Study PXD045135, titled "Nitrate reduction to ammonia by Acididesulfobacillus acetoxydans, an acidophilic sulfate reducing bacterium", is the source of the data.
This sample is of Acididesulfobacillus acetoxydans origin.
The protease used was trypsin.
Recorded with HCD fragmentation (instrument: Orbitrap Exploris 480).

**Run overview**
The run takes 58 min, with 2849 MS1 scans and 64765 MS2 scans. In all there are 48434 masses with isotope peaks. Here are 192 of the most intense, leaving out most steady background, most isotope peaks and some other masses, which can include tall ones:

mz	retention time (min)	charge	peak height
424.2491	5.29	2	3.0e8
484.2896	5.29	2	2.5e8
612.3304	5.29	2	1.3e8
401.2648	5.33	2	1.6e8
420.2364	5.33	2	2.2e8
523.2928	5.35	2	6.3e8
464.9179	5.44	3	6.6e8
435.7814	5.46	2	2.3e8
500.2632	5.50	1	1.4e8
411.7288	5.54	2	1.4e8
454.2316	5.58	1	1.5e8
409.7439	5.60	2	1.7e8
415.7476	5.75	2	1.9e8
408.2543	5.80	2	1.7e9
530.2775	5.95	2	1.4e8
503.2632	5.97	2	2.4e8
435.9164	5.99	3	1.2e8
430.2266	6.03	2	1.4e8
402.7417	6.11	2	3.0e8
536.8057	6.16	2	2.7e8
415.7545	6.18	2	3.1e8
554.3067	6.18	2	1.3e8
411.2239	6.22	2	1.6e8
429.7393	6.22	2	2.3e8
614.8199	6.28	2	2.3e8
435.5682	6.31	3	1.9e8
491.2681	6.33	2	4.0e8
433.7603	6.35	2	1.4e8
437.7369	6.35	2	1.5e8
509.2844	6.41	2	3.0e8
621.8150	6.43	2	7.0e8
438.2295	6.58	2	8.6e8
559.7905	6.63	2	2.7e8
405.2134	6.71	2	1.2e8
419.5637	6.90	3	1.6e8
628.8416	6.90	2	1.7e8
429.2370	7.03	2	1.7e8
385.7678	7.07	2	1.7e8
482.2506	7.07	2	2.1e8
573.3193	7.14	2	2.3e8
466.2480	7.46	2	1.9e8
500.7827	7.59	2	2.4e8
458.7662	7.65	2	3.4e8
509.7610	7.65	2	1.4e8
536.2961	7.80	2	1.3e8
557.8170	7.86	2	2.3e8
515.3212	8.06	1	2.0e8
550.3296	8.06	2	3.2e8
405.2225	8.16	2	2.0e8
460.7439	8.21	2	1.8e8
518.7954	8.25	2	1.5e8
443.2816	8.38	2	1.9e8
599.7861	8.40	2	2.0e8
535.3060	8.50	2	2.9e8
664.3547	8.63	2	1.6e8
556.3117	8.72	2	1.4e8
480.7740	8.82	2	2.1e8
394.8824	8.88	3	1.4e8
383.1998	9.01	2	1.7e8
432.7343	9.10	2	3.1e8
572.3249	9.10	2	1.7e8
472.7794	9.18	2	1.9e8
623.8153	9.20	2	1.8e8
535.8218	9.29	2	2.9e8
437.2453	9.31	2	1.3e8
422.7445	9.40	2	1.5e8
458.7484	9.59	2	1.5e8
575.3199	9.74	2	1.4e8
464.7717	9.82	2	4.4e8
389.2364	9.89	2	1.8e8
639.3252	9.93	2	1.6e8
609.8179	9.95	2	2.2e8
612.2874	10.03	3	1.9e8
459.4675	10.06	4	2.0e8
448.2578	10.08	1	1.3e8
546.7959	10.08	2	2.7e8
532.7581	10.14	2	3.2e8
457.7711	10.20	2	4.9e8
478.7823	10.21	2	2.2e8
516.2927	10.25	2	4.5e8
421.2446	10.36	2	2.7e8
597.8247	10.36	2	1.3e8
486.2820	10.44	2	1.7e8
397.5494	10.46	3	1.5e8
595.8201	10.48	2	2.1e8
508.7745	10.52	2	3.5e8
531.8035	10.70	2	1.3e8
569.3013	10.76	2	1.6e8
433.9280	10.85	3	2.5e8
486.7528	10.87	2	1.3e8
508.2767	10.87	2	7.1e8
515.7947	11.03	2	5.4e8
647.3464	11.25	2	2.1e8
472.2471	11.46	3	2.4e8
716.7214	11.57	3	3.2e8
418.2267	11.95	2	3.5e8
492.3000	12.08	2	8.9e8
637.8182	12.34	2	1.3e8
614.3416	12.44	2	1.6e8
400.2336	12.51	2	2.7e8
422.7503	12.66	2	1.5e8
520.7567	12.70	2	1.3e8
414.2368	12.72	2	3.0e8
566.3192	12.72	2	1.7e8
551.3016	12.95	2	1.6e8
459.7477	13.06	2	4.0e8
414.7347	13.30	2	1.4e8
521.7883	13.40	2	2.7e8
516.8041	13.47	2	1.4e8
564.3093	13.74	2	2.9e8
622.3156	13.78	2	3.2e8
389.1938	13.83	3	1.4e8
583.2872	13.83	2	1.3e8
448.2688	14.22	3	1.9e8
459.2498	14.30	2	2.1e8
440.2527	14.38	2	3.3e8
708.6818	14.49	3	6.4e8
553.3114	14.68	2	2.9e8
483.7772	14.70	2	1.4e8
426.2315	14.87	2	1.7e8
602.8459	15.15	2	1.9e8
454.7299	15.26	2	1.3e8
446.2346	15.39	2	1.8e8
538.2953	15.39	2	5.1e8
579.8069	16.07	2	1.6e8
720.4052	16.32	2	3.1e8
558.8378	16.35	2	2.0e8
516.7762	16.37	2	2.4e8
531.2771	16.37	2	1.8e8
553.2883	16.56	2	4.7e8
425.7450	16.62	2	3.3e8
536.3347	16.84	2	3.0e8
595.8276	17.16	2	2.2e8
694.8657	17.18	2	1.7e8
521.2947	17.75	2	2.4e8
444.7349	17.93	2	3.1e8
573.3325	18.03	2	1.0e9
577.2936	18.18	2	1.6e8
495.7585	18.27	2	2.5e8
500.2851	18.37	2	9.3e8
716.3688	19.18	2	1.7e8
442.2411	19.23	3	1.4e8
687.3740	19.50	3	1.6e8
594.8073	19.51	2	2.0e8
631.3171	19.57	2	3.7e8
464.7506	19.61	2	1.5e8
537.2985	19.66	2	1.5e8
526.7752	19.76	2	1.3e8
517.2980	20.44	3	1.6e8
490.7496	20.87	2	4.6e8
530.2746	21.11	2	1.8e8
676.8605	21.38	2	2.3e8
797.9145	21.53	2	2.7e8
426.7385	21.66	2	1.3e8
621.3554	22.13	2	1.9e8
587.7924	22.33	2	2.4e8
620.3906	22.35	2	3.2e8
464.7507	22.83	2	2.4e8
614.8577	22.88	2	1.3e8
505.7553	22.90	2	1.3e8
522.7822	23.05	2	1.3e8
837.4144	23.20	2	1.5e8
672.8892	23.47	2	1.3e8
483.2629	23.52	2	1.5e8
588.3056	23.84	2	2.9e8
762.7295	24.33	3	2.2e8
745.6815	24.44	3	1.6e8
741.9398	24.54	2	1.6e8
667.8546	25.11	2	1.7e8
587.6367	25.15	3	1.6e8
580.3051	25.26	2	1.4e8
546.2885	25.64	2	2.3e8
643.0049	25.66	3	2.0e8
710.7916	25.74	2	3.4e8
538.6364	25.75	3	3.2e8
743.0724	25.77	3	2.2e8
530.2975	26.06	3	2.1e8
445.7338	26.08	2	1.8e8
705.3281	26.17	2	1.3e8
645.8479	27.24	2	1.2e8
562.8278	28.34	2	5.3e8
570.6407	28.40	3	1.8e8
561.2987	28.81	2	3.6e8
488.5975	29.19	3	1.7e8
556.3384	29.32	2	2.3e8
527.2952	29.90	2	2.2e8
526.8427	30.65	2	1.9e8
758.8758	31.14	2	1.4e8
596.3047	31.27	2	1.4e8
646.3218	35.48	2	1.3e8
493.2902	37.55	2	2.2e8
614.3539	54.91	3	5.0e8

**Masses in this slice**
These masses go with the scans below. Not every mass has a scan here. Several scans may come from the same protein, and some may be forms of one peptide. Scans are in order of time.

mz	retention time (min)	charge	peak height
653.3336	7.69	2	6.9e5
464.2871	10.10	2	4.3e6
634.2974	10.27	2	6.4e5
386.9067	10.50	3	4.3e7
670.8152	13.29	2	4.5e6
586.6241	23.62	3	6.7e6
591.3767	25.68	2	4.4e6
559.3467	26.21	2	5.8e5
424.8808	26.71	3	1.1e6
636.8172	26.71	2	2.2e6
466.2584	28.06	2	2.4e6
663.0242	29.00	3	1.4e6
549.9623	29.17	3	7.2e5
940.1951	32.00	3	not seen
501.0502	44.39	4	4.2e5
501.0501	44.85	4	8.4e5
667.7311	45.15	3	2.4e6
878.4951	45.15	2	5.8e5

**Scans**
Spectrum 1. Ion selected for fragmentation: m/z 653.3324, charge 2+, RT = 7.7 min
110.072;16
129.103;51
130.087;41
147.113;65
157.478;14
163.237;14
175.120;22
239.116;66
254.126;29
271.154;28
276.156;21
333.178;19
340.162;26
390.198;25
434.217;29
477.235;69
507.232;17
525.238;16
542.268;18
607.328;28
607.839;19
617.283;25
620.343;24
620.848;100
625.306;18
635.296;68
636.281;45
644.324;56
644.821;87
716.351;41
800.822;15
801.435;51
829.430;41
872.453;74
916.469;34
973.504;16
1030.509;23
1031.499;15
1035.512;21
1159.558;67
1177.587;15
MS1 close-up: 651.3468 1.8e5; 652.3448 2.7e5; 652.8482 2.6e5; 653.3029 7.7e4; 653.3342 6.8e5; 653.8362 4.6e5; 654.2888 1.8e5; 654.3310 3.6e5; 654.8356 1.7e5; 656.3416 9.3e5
Ranking:
#1 NRYPGQISGGEK [99%]
Protein: ABC transporter (DEACI_0082, A0A8S0X2S3)
Peak assignments: 129.103 is y_1-18; 130.087 is y_1-17; 147.113 is y_1; 254.126 is b_2-17; 271.154 is b_2; 276.156 is y_2; 333.178 is y_3; 390.198 is y_4; 434.217 is b_3; 477.235 is y_5; 644.324 is prec-18(2+); 644.821 is prec-17(2+); 716.351 is b_6; 829.430 is b_7; 872.453 is y_9; 916.469 is b_8; 973.504 is b_9; 1030.509 is b_10; 1035.512 is y_10; 1159.558 is b_11

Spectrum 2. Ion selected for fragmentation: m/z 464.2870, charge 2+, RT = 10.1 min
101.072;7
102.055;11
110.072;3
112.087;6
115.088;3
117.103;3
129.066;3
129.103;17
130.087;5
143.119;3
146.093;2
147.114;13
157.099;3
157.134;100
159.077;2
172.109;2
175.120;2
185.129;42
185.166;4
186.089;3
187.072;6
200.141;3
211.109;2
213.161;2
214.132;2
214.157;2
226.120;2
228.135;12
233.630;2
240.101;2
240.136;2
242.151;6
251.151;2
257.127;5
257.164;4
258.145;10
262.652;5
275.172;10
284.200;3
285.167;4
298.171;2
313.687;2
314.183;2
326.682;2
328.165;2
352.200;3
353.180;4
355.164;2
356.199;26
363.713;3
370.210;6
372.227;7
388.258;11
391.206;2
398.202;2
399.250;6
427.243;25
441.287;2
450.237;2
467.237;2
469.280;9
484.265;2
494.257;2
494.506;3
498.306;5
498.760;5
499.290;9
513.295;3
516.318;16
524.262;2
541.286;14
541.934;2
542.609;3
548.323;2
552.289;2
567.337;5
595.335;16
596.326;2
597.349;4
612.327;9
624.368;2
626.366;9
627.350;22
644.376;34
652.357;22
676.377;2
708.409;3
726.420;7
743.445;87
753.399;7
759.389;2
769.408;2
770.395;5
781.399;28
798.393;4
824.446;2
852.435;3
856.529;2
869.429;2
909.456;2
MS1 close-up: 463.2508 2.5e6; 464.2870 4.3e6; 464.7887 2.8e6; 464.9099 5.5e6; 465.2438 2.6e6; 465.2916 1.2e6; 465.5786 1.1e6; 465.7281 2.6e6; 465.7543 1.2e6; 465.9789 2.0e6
Ranking:
#1 AIVQQIQK [99%]
Protein: Transcriptional regulator, AbrB domain protein (DEACI_2881, A0A8S0X6A3)
Peak assignments: 101.072 is imm(Q); 129.103 is y_1-18; 130.087 is y_1-17; 147.114 is y_1; 157.134 is a_2; 185.129 is b_2; 185.166 is internal IV-28; 200.141 is internal VQ-28; 213.161 is internal IV; 214.157 is internal QI-28; 228.135 is internal VQ; 242.151 is internal QI; 257.127 is internal QQ; 257.164 is y_2-18; 258.145 is y_2-17; 275.172 is y_2; 284.200 is b_3; 363.713 is y_6-17(2+); 370.210 is internal QQI; 372.227 is y_6(2+); 388.258 is y_3; 469.280 is internal IVQQ; 498.306 is y_4-18; 499.290 is y_4-17; 516.318 is y_4; 627.350 is y_5-17; 644.376 is y_5; 726.420 is y_6-17; 743.445 is y_6; 856.529 is y_7

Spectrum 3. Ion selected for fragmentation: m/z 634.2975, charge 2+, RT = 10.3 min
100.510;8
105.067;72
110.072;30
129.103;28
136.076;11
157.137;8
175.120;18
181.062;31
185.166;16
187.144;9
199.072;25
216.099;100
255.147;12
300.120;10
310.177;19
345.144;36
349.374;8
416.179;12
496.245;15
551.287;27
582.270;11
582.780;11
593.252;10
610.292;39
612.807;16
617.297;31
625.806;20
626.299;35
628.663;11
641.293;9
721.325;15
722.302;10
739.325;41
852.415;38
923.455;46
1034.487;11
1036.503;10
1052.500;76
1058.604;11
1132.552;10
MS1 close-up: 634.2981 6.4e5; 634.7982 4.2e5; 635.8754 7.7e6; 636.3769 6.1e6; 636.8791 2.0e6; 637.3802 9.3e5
Ranking:
#1 SQEALENGEYK [99%]
Protein: Transcriptional regulator, AbrB domain protein (DEACI_2881, A0A8S0X6A3)
Peak assignments: 129.103 is y_1-18; 136.076 is imm(Y); 199.072 is b_2-17; 216.099 is b_2; 310.177 is y_2; 345.144 is b_3; 416.179 is b_4; 496.245 is y_4; 582.270 is y_10-17(2+); 593.252 is y_5-17; 610.292 is y_5; 641.293 is b_6-17; 721.325 is y_6-18; 722.302 is y_6-17; 739.325 is y_6; 852.415 is y_7; 923.455 is y_8; 1034.487 is y_9-18; 1052.500 is y_9

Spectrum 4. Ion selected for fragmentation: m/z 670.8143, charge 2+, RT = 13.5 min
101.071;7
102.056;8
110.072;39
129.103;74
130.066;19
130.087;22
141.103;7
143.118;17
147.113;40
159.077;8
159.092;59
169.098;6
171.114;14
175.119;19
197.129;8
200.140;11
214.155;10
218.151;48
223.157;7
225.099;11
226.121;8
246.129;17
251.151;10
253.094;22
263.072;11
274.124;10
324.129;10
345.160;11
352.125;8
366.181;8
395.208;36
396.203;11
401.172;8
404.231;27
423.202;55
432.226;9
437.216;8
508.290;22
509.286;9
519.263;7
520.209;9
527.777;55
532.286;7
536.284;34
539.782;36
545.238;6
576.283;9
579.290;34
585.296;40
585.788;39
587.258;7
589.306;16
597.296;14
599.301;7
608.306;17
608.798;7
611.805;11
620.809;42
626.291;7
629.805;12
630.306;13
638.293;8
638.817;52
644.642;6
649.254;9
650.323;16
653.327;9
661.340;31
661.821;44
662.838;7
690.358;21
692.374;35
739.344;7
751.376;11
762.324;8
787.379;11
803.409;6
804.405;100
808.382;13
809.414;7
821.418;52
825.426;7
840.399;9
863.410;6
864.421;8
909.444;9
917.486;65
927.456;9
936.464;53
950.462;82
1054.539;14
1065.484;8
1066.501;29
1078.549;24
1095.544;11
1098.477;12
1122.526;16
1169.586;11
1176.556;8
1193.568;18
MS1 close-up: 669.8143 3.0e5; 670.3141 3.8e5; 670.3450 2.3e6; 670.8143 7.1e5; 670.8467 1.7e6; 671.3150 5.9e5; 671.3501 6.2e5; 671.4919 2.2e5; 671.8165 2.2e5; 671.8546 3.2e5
Ranking: unidentified
Several fragments fit a peptide of similar m/z: VADHINTGQWAK (2+), giving 147.113 is y_1; 171.114 is b_2; 218.151 is y_2; 404.231 is y_3; 423.202 is b_4; 532.286 is y_4; 536.284 is b_5; 589.306 is y_5; 650.323 is b_6; 690.358 is y_6; 751.376 is b_7; 804.405 is y_7; 917.486 is y_8; 1054.539 is y_9; 1122.526 is b_10; 1193.568 is b_11

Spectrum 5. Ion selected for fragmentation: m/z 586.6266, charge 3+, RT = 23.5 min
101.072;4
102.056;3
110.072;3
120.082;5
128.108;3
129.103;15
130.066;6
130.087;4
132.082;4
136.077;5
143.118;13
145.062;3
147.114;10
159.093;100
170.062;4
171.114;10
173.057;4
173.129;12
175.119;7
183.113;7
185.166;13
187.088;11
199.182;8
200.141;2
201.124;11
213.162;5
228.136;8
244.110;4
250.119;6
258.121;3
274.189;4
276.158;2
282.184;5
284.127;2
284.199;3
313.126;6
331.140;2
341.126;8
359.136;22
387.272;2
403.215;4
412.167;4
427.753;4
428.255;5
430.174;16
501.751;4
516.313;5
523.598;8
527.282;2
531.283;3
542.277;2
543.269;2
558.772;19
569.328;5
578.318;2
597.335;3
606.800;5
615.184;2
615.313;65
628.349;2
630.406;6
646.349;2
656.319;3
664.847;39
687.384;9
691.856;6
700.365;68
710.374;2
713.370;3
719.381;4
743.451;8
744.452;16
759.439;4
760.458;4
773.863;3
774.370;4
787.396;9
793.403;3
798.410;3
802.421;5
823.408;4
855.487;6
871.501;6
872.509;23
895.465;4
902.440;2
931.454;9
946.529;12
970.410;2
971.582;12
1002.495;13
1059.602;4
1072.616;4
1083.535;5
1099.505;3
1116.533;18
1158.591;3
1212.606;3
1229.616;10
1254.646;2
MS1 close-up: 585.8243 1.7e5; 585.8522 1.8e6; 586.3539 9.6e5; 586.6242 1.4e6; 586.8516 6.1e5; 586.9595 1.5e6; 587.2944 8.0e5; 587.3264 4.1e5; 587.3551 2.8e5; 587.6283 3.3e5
Ranking:
#1 DGWAVLNAEDRPSAEK [99%]
Protein: UDP-N-acetylmuramoyl-tripeptide--D-alanyl-D-alanine ligase (murF, A0A8S0WHS8)
Peak assignments: 102.056 is imm(E); 129.103 is y_1-18; 130.066 is y_2-17(2+); 130.087 is y_1-17; 143.118 is internal AV-28; 145.062 is a_2; 147.114 is y_1; 159.093 is imm(W); 171.114 is internal AV; 173.057 is b_2; 185.166 is internal VL-28; 200.141 is internal LN-28; 213.162 is internal VL; 228.136 is internal LN; 244.110 is internal GW; 276.158 is y_2; 284.199 is internal AVL; 331.140 is a_3; 341.126 is b_3-18; 359.136 is b_3; 412.167 is b_4-18; 430.174 is b_4; 501.751 is y_9(2+); 531.283 is y_5; 558.772 is y_10(2+); 606.800 is y_11-17(2+); 615.313 is y_11(2+); 664.847 is y_12(2+); 687.384 is y_6; 691.856 is y_13-17(2+); 700.365 is y_13(2+); 793.403 is y_14(2+); 802.421 is y_7; 931.454 is y_8; 1002.495 is y_9; 1099.505 is y_10-17; 1116.533 is y_10; 1212.606 is y_11-17; 1229.616 is y_11
Likely interfering peptide: VTVQNLEIVR (2+), giving 175.119 is y_1; 201.124 is b_2; 274.189 is y_2; 387.272 is y_3; 428.255 is b_4; 743.451 is y_6; 871.501 is y_7

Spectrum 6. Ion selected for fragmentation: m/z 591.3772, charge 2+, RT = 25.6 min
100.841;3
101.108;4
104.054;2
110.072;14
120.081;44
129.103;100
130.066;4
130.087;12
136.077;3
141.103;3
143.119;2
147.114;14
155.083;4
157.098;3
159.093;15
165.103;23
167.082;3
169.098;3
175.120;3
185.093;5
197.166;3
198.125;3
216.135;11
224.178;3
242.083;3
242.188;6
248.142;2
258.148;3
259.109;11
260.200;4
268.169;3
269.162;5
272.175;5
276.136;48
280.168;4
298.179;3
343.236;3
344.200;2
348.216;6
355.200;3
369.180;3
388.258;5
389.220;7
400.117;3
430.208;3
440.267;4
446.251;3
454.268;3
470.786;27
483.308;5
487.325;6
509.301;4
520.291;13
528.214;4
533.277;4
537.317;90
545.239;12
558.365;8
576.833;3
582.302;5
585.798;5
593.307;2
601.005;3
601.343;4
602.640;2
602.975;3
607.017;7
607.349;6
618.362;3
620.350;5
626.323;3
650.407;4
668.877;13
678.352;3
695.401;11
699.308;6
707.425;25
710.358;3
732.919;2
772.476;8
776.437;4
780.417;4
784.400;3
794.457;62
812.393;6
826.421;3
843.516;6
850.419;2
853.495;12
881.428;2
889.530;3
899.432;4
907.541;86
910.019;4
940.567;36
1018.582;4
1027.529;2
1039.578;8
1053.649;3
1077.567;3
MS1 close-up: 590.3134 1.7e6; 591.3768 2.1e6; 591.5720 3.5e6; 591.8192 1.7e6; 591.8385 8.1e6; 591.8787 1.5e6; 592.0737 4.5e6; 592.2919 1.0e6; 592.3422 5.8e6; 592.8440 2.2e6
Ranking:
#1 KLPAGAWVLVK [90%]
Protein: UDP-N-acetylmuramoyl-tripeptide--D-alanyl-D-alanine ligase (murF, A0A8S0WHS8)
Peak assignments: 101.108 is a_1; 129.103 is y_1-18; 130.087 is y_1-17; 147.114 is y_1; 159.093 is imm(W); 224.178 is b_2-18; 242.188 is b_2; 470.786 is y_9(2+); 772.476 is y_7; 843.516 is y_8; 940.567 is y_9; 1053.649 is y_10
Likely interfering peptide: KWDDPGLSKPSLWGTHAVGALK (4+), giving 260.200 is y_2; 388.258 is y_4; 430.208 is b_3; 487.325 is y_5; 545.239 is b_4; 558.365 is y_6; 812.393 is b_7; 853.495 is y_9; 899.432 is b_8; 1027.529 is b_9; 1039.578 is y_10

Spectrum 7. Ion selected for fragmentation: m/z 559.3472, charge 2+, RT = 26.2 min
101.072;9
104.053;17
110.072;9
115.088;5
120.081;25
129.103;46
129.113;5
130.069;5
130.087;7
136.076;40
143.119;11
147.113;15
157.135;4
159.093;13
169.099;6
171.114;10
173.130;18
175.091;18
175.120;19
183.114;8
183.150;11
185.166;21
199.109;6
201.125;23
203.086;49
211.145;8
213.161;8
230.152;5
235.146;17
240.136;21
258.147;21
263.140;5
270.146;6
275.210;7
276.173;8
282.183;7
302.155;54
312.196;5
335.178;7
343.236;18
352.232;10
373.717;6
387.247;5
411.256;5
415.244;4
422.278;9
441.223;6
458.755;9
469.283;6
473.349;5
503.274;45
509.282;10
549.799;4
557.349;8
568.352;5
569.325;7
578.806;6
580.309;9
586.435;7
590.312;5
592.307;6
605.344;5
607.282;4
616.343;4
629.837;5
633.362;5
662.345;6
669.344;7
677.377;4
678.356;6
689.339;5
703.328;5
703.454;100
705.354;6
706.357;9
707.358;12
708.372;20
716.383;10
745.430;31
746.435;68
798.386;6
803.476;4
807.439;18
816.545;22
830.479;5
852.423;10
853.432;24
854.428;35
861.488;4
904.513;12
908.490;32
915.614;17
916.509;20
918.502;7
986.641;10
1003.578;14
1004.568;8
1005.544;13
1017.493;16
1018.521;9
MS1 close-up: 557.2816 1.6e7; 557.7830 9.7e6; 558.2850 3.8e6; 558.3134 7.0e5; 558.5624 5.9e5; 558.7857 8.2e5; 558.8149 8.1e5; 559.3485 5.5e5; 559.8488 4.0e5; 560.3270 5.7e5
Ranking:
#1 MAVIPAIFKK [99%]
Protein: Major facilitator super MFS 1 (DEACI_2479, A0A8S0WGS8)
Peak assignments: 104.053 is imm(M); 120.081 is imm(F); 129.103 is y_1-18; 130.087 is y_1-17; 147.113 is y_1; 175.091 is a_2; 203.086 is b_2; 275.210 is y_2; 282.183 is internal IPA; 302.155 is b_3; 352.232 is y_6(2+); 387.247 is a_4; 415.244 is b_4; 422.278 is y_3; 557.349 is internal PAIFK; 703.454 is y_6; 816.545 is y_7; 915.614 is y_8; 986.641 is y_9

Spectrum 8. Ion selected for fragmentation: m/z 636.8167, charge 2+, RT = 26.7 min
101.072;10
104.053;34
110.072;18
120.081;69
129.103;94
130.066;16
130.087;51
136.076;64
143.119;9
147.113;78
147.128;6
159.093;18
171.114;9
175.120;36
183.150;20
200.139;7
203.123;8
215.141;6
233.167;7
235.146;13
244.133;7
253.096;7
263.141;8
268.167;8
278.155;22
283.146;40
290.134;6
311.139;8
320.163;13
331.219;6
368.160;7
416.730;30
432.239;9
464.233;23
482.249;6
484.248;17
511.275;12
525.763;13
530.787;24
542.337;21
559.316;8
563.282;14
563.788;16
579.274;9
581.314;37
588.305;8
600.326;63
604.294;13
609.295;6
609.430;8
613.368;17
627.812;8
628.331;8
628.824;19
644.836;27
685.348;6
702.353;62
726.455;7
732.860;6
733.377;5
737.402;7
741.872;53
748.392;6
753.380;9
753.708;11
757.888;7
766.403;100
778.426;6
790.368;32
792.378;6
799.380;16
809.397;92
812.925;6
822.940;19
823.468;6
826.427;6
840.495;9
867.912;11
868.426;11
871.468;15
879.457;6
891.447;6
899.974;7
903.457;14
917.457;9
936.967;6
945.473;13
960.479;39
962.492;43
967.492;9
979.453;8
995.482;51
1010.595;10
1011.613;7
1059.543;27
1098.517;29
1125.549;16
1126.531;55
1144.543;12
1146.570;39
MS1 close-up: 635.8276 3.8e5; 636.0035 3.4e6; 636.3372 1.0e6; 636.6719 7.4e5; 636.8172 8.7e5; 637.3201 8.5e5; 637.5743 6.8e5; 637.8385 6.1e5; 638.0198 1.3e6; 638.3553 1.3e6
Ranking:
#1 FYGLRGDWMK [99%]
Protein: UDP-N-acetylmuramoyl-tripeptide--D-alanyl-D-alanine ligase (murF, A0A8S0WHS8)
Peak assignments: 104.053 is imm(M); 120.081 is imm(F); 129.103 is y_1-18; 130.087 is y_1-17; 136.076 is imm(Y); 147.113 is y_1; 159.093 is imm(W); 278.155 is y_2; 283.146 is a_2; 311.139 is b_2; 368.160 is b_3; 464.233 is y_3; 563.282 is y_9(2+); 563.788 is y_9(2+) iso1; 627.812 is prec-18(2+); 792.378 is y_6; 809.397 is b_7; 945.473 is y_8-17; 962.492 is y_8; 995.482 is b_8; 1098.517 is a_9; 1125.549 is y_9; 1126.531 is b_9
Likely interfering peptide: VYGLNIAPANIK (2+), giving 263.141 is b_2; 320.163 is b_3; 613.368 is y_6; 726.455 is y_7; 840.495 is y_8

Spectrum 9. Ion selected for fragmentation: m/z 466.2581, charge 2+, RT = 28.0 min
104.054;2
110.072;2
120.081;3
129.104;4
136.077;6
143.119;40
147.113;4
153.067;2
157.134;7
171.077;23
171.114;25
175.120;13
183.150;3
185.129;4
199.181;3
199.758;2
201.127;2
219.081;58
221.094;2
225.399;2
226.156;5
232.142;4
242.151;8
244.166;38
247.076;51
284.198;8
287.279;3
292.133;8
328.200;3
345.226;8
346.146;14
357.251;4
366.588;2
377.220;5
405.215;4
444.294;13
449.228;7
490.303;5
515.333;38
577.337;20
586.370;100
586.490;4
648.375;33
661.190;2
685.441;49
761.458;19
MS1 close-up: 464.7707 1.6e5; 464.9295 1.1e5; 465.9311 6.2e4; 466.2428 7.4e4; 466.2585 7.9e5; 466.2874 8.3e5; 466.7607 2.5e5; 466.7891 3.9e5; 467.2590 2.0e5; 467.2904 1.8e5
Ranking:
#1 DMVAAVLGR [99%]
Protein: UDP-N-acetylmuramoyl-tripeptide--D-alanyl-D-alanine ligase (murF, A0A8S0WHS8)
Peak assignments: 104.054 is imm(M); 175.120 is y_1; 219.081 is a_2; 232.142 is y_2; 242.151 is internal VAA; 247.076 is b_2; 328.200 is y_3-17; 345.226 is y_3; 346.146 is b_3; 444.294 is y_4; 515.333 is y_5; 586.370 is y_6; 685.441 is y_7
Likely interfering peptide: GLLAGYLPK (2+), giving 147.113 is y_1; 171.114 is b_2; 244.166 is y_2; 284.198 is b_3; 357.251 is y_3; 577.337 is y_5; 648.375 is y_6; 761.458 is y_7

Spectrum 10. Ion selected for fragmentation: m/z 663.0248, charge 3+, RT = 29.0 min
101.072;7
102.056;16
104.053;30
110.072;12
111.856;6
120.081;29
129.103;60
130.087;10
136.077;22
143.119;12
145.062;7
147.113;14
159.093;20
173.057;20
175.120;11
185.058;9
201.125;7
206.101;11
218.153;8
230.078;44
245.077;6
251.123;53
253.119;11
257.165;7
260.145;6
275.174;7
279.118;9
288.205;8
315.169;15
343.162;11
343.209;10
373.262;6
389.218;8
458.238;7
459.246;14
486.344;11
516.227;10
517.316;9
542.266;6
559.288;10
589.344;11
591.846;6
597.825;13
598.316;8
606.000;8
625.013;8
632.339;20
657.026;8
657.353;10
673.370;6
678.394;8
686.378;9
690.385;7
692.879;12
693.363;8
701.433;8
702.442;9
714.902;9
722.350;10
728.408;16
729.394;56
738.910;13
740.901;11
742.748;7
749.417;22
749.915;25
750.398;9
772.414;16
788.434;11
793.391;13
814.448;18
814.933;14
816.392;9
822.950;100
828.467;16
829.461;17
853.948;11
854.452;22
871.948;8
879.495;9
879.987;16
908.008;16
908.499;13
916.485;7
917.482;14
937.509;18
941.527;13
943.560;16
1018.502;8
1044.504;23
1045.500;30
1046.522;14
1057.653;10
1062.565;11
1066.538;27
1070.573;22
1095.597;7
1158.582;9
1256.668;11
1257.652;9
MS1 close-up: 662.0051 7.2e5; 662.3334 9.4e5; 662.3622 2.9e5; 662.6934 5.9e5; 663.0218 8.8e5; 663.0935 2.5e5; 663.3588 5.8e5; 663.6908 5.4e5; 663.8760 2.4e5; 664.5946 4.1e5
Ranking:
#1 DGGIFLRPVDWVDKNQK [99%]
Protein: Transcriptional regulator, AbrB domain protein (DEACI_2881, A0A8S0X6A3)
Peak assignments: 101.072 is imm(Q); 120.081 is imm(F); 129.103 is y_1-18; 130.087 is y_1-17; 145.062 is a_2; 147.113 is y_1; 159.093 is imm(W); 173.057 is b_2; 230.078 is b_3; 257.165 is y_2-18; 275.174 is y_2; 315.169 is a_4; 343.162 is b_4; 389.218 is y_3; 459.246 is y_7(2+); 517.316 is y_4; 632.339 is y_5; 657.026 is prec-18(3+); 657.353 is prec-17(3+); 692.879 is y_11(2+); 740.901 is y_12-17(2+); 749.417 is y_12(2+); 749.915 is y_12(2+) iso1; 814.448 is y_13-17(2+); 822.950 is y_13(2+); 879.495 is y_14(2+); 908.008 is y_15(2+); 917.482 is y_7; 1070.573 is b_10; 1256.668 is b_11

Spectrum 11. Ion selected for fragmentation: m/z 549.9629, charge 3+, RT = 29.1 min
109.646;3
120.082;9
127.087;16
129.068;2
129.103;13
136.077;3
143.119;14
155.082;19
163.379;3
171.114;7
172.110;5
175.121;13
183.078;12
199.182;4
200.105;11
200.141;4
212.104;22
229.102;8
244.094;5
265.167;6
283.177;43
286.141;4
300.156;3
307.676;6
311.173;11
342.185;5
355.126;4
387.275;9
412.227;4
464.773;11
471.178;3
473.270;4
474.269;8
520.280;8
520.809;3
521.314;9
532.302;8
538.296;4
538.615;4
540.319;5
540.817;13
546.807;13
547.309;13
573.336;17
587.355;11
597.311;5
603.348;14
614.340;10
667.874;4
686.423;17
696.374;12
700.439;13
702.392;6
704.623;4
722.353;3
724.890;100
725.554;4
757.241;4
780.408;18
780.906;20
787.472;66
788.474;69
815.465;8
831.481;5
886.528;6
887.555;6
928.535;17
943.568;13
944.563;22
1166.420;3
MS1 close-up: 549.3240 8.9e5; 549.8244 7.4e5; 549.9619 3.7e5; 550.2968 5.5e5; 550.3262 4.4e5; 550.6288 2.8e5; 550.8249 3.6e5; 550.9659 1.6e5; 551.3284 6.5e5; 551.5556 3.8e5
Ranking:
#1 AQGGEIFFALPGERR [99%]
Protein: UDP-N-acetylmuramoyl-tripeptide--D-alanyl-D-alanine ligase (murF, A0A8S0WHS8)
Peak assignments: 120.082 is imm(F); 172.110 is a_2; 175.121 is y_1; 183.078 is b_2-17; 200.105 is b_2; 244.094 is internal GGE; 300.156 is internal GEI; 307.676 is y_5(2+); 473.270 is y_8(2+); 538.296 is y_9-17(2+); 546.807 is y_9(2+); 547.309 is y_9(2+) iso1; 597.311 is y_5-17; 603.348 is y_10(2+); 614.340 is y_5; 667.874 is y_11(2+); 696.374 is y_12(2+); 724.890 is y_13(2+); 780.408 is y_14-17(2+); 780.906 is y_14-17(2+) iso1
Likely interfering peptide: GPGVTIADVLR (2+), giving 155.082 is b_2; 212.104 is b_3; 311.173 is b_4; 387.275 is y_3; 686.423 is y_6; 787.472 is y_7; 943.568 is y_9

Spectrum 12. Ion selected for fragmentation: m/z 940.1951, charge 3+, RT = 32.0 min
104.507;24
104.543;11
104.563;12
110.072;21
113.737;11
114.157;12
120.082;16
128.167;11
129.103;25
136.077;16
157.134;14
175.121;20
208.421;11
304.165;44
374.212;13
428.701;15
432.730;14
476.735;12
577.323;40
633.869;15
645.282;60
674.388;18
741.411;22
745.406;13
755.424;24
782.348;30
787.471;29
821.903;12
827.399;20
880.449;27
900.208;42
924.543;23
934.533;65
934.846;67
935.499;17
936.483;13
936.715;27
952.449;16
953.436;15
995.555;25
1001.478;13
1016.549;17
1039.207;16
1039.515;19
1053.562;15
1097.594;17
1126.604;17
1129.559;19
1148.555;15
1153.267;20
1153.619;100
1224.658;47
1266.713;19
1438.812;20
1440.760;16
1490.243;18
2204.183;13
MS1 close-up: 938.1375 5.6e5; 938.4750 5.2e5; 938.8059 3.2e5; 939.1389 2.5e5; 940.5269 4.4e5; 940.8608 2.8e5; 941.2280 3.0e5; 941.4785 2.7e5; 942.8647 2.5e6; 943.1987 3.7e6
Ranking:
#1 ALTEIARPDTGVITNIGTAHLELLGSR [90%]
Protein: UDP-N-acetylmuramoyl-tripeptide--D-alanyl-D-alanine ligase (murF, A0A8S0WHS8)
Peak assignments: 110.072 is imm(H); 157.134 is a_2; 175.121 is y_1; 577.323 is y_11(2+); 633.869 is y_12(2+); 674.388 is y_6; 741.411 is y_14(2+); 787.471 is y_7; 924.543 is y_8; 995.555 is y_9; 1016.549 is b_20(2+); 1153.619 is y_11; 1224.658 is b_12; 1266.713 is y_12; 1438.812 is b_14

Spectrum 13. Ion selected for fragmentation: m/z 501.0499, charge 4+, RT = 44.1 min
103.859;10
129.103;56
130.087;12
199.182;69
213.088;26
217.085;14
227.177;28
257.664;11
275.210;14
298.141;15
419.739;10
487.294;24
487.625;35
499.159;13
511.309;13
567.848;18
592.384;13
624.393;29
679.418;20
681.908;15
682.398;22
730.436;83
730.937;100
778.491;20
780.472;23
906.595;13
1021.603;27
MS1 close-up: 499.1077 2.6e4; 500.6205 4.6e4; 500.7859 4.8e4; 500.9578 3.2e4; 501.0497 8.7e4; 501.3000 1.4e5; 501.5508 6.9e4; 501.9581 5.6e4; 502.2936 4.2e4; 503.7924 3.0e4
Ranking:
#1 IIDTVPDLIDKVSGLFKK [99%]
Protein: Spore_ytfJ: sporulation protein YtfJ (DEACI_2572, A0A8S0X5Z0)
Peak assignments: 129.103 is y_1-18; 130.087 is y_1-17; 199.182 is a_2; 213.088 is internal PD; 217.085 is internal DT; 227.177 is b_2; 275.210 is y_2; 487.294 is y_13(3+); 487.625 is y_13(3+) iso1; 511.309 is y_9(2+); 567.848 is y_10(2+); 592.384 is y_5; 624.393 is y_11(2+); 679.418 is y_6; 681.908 is y_12(2+); 730.436 is y_13(2+); 730.937 is y_13(2+) iso1; 778.491 is y_7; 906.595 is y_8; 1021.603 is y_9

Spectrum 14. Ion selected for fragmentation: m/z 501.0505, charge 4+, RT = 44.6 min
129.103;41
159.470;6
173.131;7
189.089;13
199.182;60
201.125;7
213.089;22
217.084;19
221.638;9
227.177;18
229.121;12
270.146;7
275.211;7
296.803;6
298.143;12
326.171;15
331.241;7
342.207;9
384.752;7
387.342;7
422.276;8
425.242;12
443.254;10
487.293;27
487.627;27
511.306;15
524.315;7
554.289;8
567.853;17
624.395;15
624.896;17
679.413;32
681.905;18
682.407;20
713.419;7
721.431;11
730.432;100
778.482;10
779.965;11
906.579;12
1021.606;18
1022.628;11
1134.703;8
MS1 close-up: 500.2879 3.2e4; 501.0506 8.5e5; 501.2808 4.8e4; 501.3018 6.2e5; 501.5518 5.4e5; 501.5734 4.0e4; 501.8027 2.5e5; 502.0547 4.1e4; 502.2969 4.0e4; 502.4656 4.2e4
The same precursor as scan 13. Recurring here: that scan's y_8, y_9, y_9(2+), y_10(2+), y_11(2+), y_12(2+), y_13(2+) and y_13(3+).
Ranking:
#1 IIDTVPDLIDKVSGLFKK [99%]
Protein: Spore_ytfJ: sporulation protein YtfJ (DEACI_2572, A0A8S0X5Z0)
Peak assignments: 129.103 is y_1-18; 173.131 is internal TV-28; 189.089 is internal DT-28; 199.182 is a_2; 201.125 is internal TV; 213.089 is internal PD; 217.084 is internal DT; 227.177 is b_2; 275.211 is y_2; 326.171 is internal PDL; 342.207 is b_3; 422.276 is y_3; 425.242 is b_4-18; 443.254 is b_4; 487.293 is y_13(3+); 487.627 is y_13(3+) iso1; 511.306 is y_9(2+); 524.315 is b_5-18; 567.853 is y_10(2+); 624.395 is y_11(2+); 624.896 is y_11(2+) iso1; 679.413 is y_6; 681.905 is y_12(2+); 682.407 is y_12(2+) iso1; 721.431 is y_13-18(2+); 730.432 is y_13(2+); 778.482 is y_7; 779.965 is y_14(2+); 906.579 is y_8; 1021.606 is y_9; 1134.703 is y_10

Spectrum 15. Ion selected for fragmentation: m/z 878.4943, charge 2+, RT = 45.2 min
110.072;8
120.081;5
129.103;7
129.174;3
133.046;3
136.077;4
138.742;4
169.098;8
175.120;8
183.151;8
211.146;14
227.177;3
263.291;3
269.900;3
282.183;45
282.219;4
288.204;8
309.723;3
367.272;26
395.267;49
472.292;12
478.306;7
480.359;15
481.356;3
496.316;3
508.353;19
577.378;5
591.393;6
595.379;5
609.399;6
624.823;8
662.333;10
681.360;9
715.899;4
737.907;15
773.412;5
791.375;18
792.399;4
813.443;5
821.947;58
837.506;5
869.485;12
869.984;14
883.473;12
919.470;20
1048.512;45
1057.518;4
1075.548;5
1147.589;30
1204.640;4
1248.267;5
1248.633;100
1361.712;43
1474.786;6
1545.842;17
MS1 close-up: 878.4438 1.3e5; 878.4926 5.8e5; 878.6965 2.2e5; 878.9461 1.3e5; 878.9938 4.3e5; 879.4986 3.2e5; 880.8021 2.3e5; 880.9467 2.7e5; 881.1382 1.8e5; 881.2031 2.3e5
Ranking:
#1 LPAGAWVLVK[Acetyl]GSRGM[Oxidation]R [35%]
#2 another sequence or form [65%]
Protein: UDP-N-acetylmuramoyl-tripeptide--D-alanyl-D-alanine ligase (murF, A0A8S0WHS8), if the peptide is right
Peak assignments: 175.120 is y_1; 183.151 is a_2; 211.146 is b_2; 282.183 is b_3; 737.907 is y_13(2+); 813.443 is y_15-17(2+); 821.947 is y_15(2+); 869.485 is prec-18(2+); 869.984 is prec-17(2+); 1474.786 is y_13; 1545.842 is y_14

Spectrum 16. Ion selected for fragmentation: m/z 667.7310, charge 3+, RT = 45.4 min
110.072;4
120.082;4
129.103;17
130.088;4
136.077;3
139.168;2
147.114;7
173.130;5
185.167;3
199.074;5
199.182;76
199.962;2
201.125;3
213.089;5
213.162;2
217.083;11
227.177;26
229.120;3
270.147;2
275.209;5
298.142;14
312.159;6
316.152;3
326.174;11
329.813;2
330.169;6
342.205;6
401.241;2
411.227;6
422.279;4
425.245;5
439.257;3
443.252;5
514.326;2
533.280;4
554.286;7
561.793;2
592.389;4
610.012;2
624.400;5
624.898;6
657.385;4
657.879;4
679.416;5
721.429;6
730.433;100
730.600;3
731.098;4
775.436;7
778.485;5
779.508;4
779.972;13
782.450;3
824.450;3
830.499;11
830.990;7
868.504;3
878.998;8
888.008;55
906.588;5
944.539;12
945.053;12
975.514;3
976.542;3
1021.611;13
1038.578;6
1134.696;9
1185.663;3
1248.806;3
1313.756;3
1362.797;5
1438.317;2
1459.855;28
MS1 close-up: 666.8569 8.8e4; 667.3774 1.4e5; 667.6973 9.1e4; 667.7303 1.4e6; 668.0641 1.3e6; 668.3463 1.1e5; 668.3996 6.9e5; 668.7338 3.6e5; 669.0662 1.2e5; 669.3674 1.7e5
Same neutral mass as scan 13, at another charge. Shared peaks include that scan's y_2, y_5, y_6, y_7, y_8, y_9, y_11(2+) and y_13(2+).
Ranking:
#1 IIDTVPDLIDKVSGLFKK [99%]
Protein: Spore_ytfJ: sporulation protein YtfJ (DEACI_2572, A0A8S0X5Z0)
Peak assignments: 120.082 is imm(F); 129.103 is y_1-18; 130.088 is y_1-17; 147.114 is y_1; 173.130 is internal TV-28; 199.074 is internal DT-18; 199.182 is a_2; 201.125 is internal TV; 213.089 is internal PD; 217.083 is internal DT; 227.177 is b_2; 229.120 is internal ID; 275.209 is y_2; 298.142 is internal DTV-18; 312.159 is internal VPD; 316.152 is internal DTV; 326.174 is internal PDL; 330.169 is internal IDT; 342.205 is b_3; 422.279 is y_3; 425.245 is b_4-18; 439.257 is internal PDLI; 443.252 is b_4; 554.286 is internal PDLID; 592.389 is y_5; 624.400 is y_11(2+); 624.898 is y_11(2+) iso1; 679.416 is y_6; 721.429 is y_13-18(2+); 730.433 is y_13(2+); 778.485 is y_7; 779.972 is y_14(2+); 830.499 is y_15(2+); 878.998 is y_16-18(2+); 888.008 is y_16(2+); 906.588 is y_8; 944.539 is y_17(2+); 1021.611 is y_9; 1134.696 is y_10; 1362.797 is y_12; 1459.855 is y_13

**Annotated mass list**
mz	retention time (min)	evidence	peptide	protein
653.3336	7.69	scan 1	NRYPGQISGGEK	ABC transporter (A0A8S0X2S3)
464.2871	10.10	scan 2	AIVQQIQK	Transcriptional regulator, AbrB domain protein (A0A8S0X6A3)
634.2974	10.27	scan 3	SQEALENGEYK	Transcriptional regulator, AbrB domain protein (A0A8S0X6A3)
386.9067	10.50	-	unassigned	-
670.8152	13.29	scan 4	unassigned	-
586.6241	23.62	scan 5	DGWAVLNAEDRPSAEK	murF
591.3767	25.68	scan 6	KLPAGAWVLVK	murF
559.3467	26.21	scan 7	MAVIPAIFKK	Major facilitator super MFS 1 (A0A8S0WGS8)
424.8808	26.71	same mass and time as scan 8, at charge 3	FYGLRGDWMK	murF
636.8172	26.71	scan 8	FYGLRGDWMK	murF
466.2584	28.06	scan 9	DMVAAVLGR	murF
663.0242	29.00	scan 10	DGGIFLRPVDWVDKNQK	Transcriptional regulator, AbrB domain protein (A0A8S0X6A3)
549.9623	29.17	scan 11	AQGGEIFFALPGERR	murF
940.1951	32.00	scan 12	ALTEIARPDTGVITNIGTAHLELLGSR	murF
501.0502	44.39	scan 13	IIDTVPDLIDKVSGLFKK	Spore_ytfJ: sporulation protein YtfJ (A0A8S0X5Z0)
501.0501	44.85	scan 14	IIDTVPDLIDKVSGLFKK	Spore_ytfJ: sporulation protein YtfJ (A0A8S0X5Z0)
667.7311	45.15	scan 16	IIDTVPDLIDKVSGLFKK	Spore_ytfJ: sporulation protein YtfJ (A0A8S0X5Z0)
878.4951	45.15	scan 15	LPAGAWVLVK[Acetyl]GSRGM[Oxidation]R (only a guess)	murF, if the peptide is right

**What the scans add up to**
- Scans 2, 3 and 10: 3 peptides of Transcriptional regulator, AbrB domain protein (DEACI_2881, A0A8S0X6A3). These scans cover residues 2-9, 36-52 and 66-76 of its 102 residues.
- Scans 5, 6, 8, 9, 11 and 12: 6 peptides of UDP-N-acetylmuramoyl-tripeptide--D-alanyl-D-alanine ligase (murF, A0A8S0WHS8). These scans cover residues 33-47, 130-138, 183-209, 226-241, 251-260 and 448-458 of its 478 residues. Scan 15 may belong here too.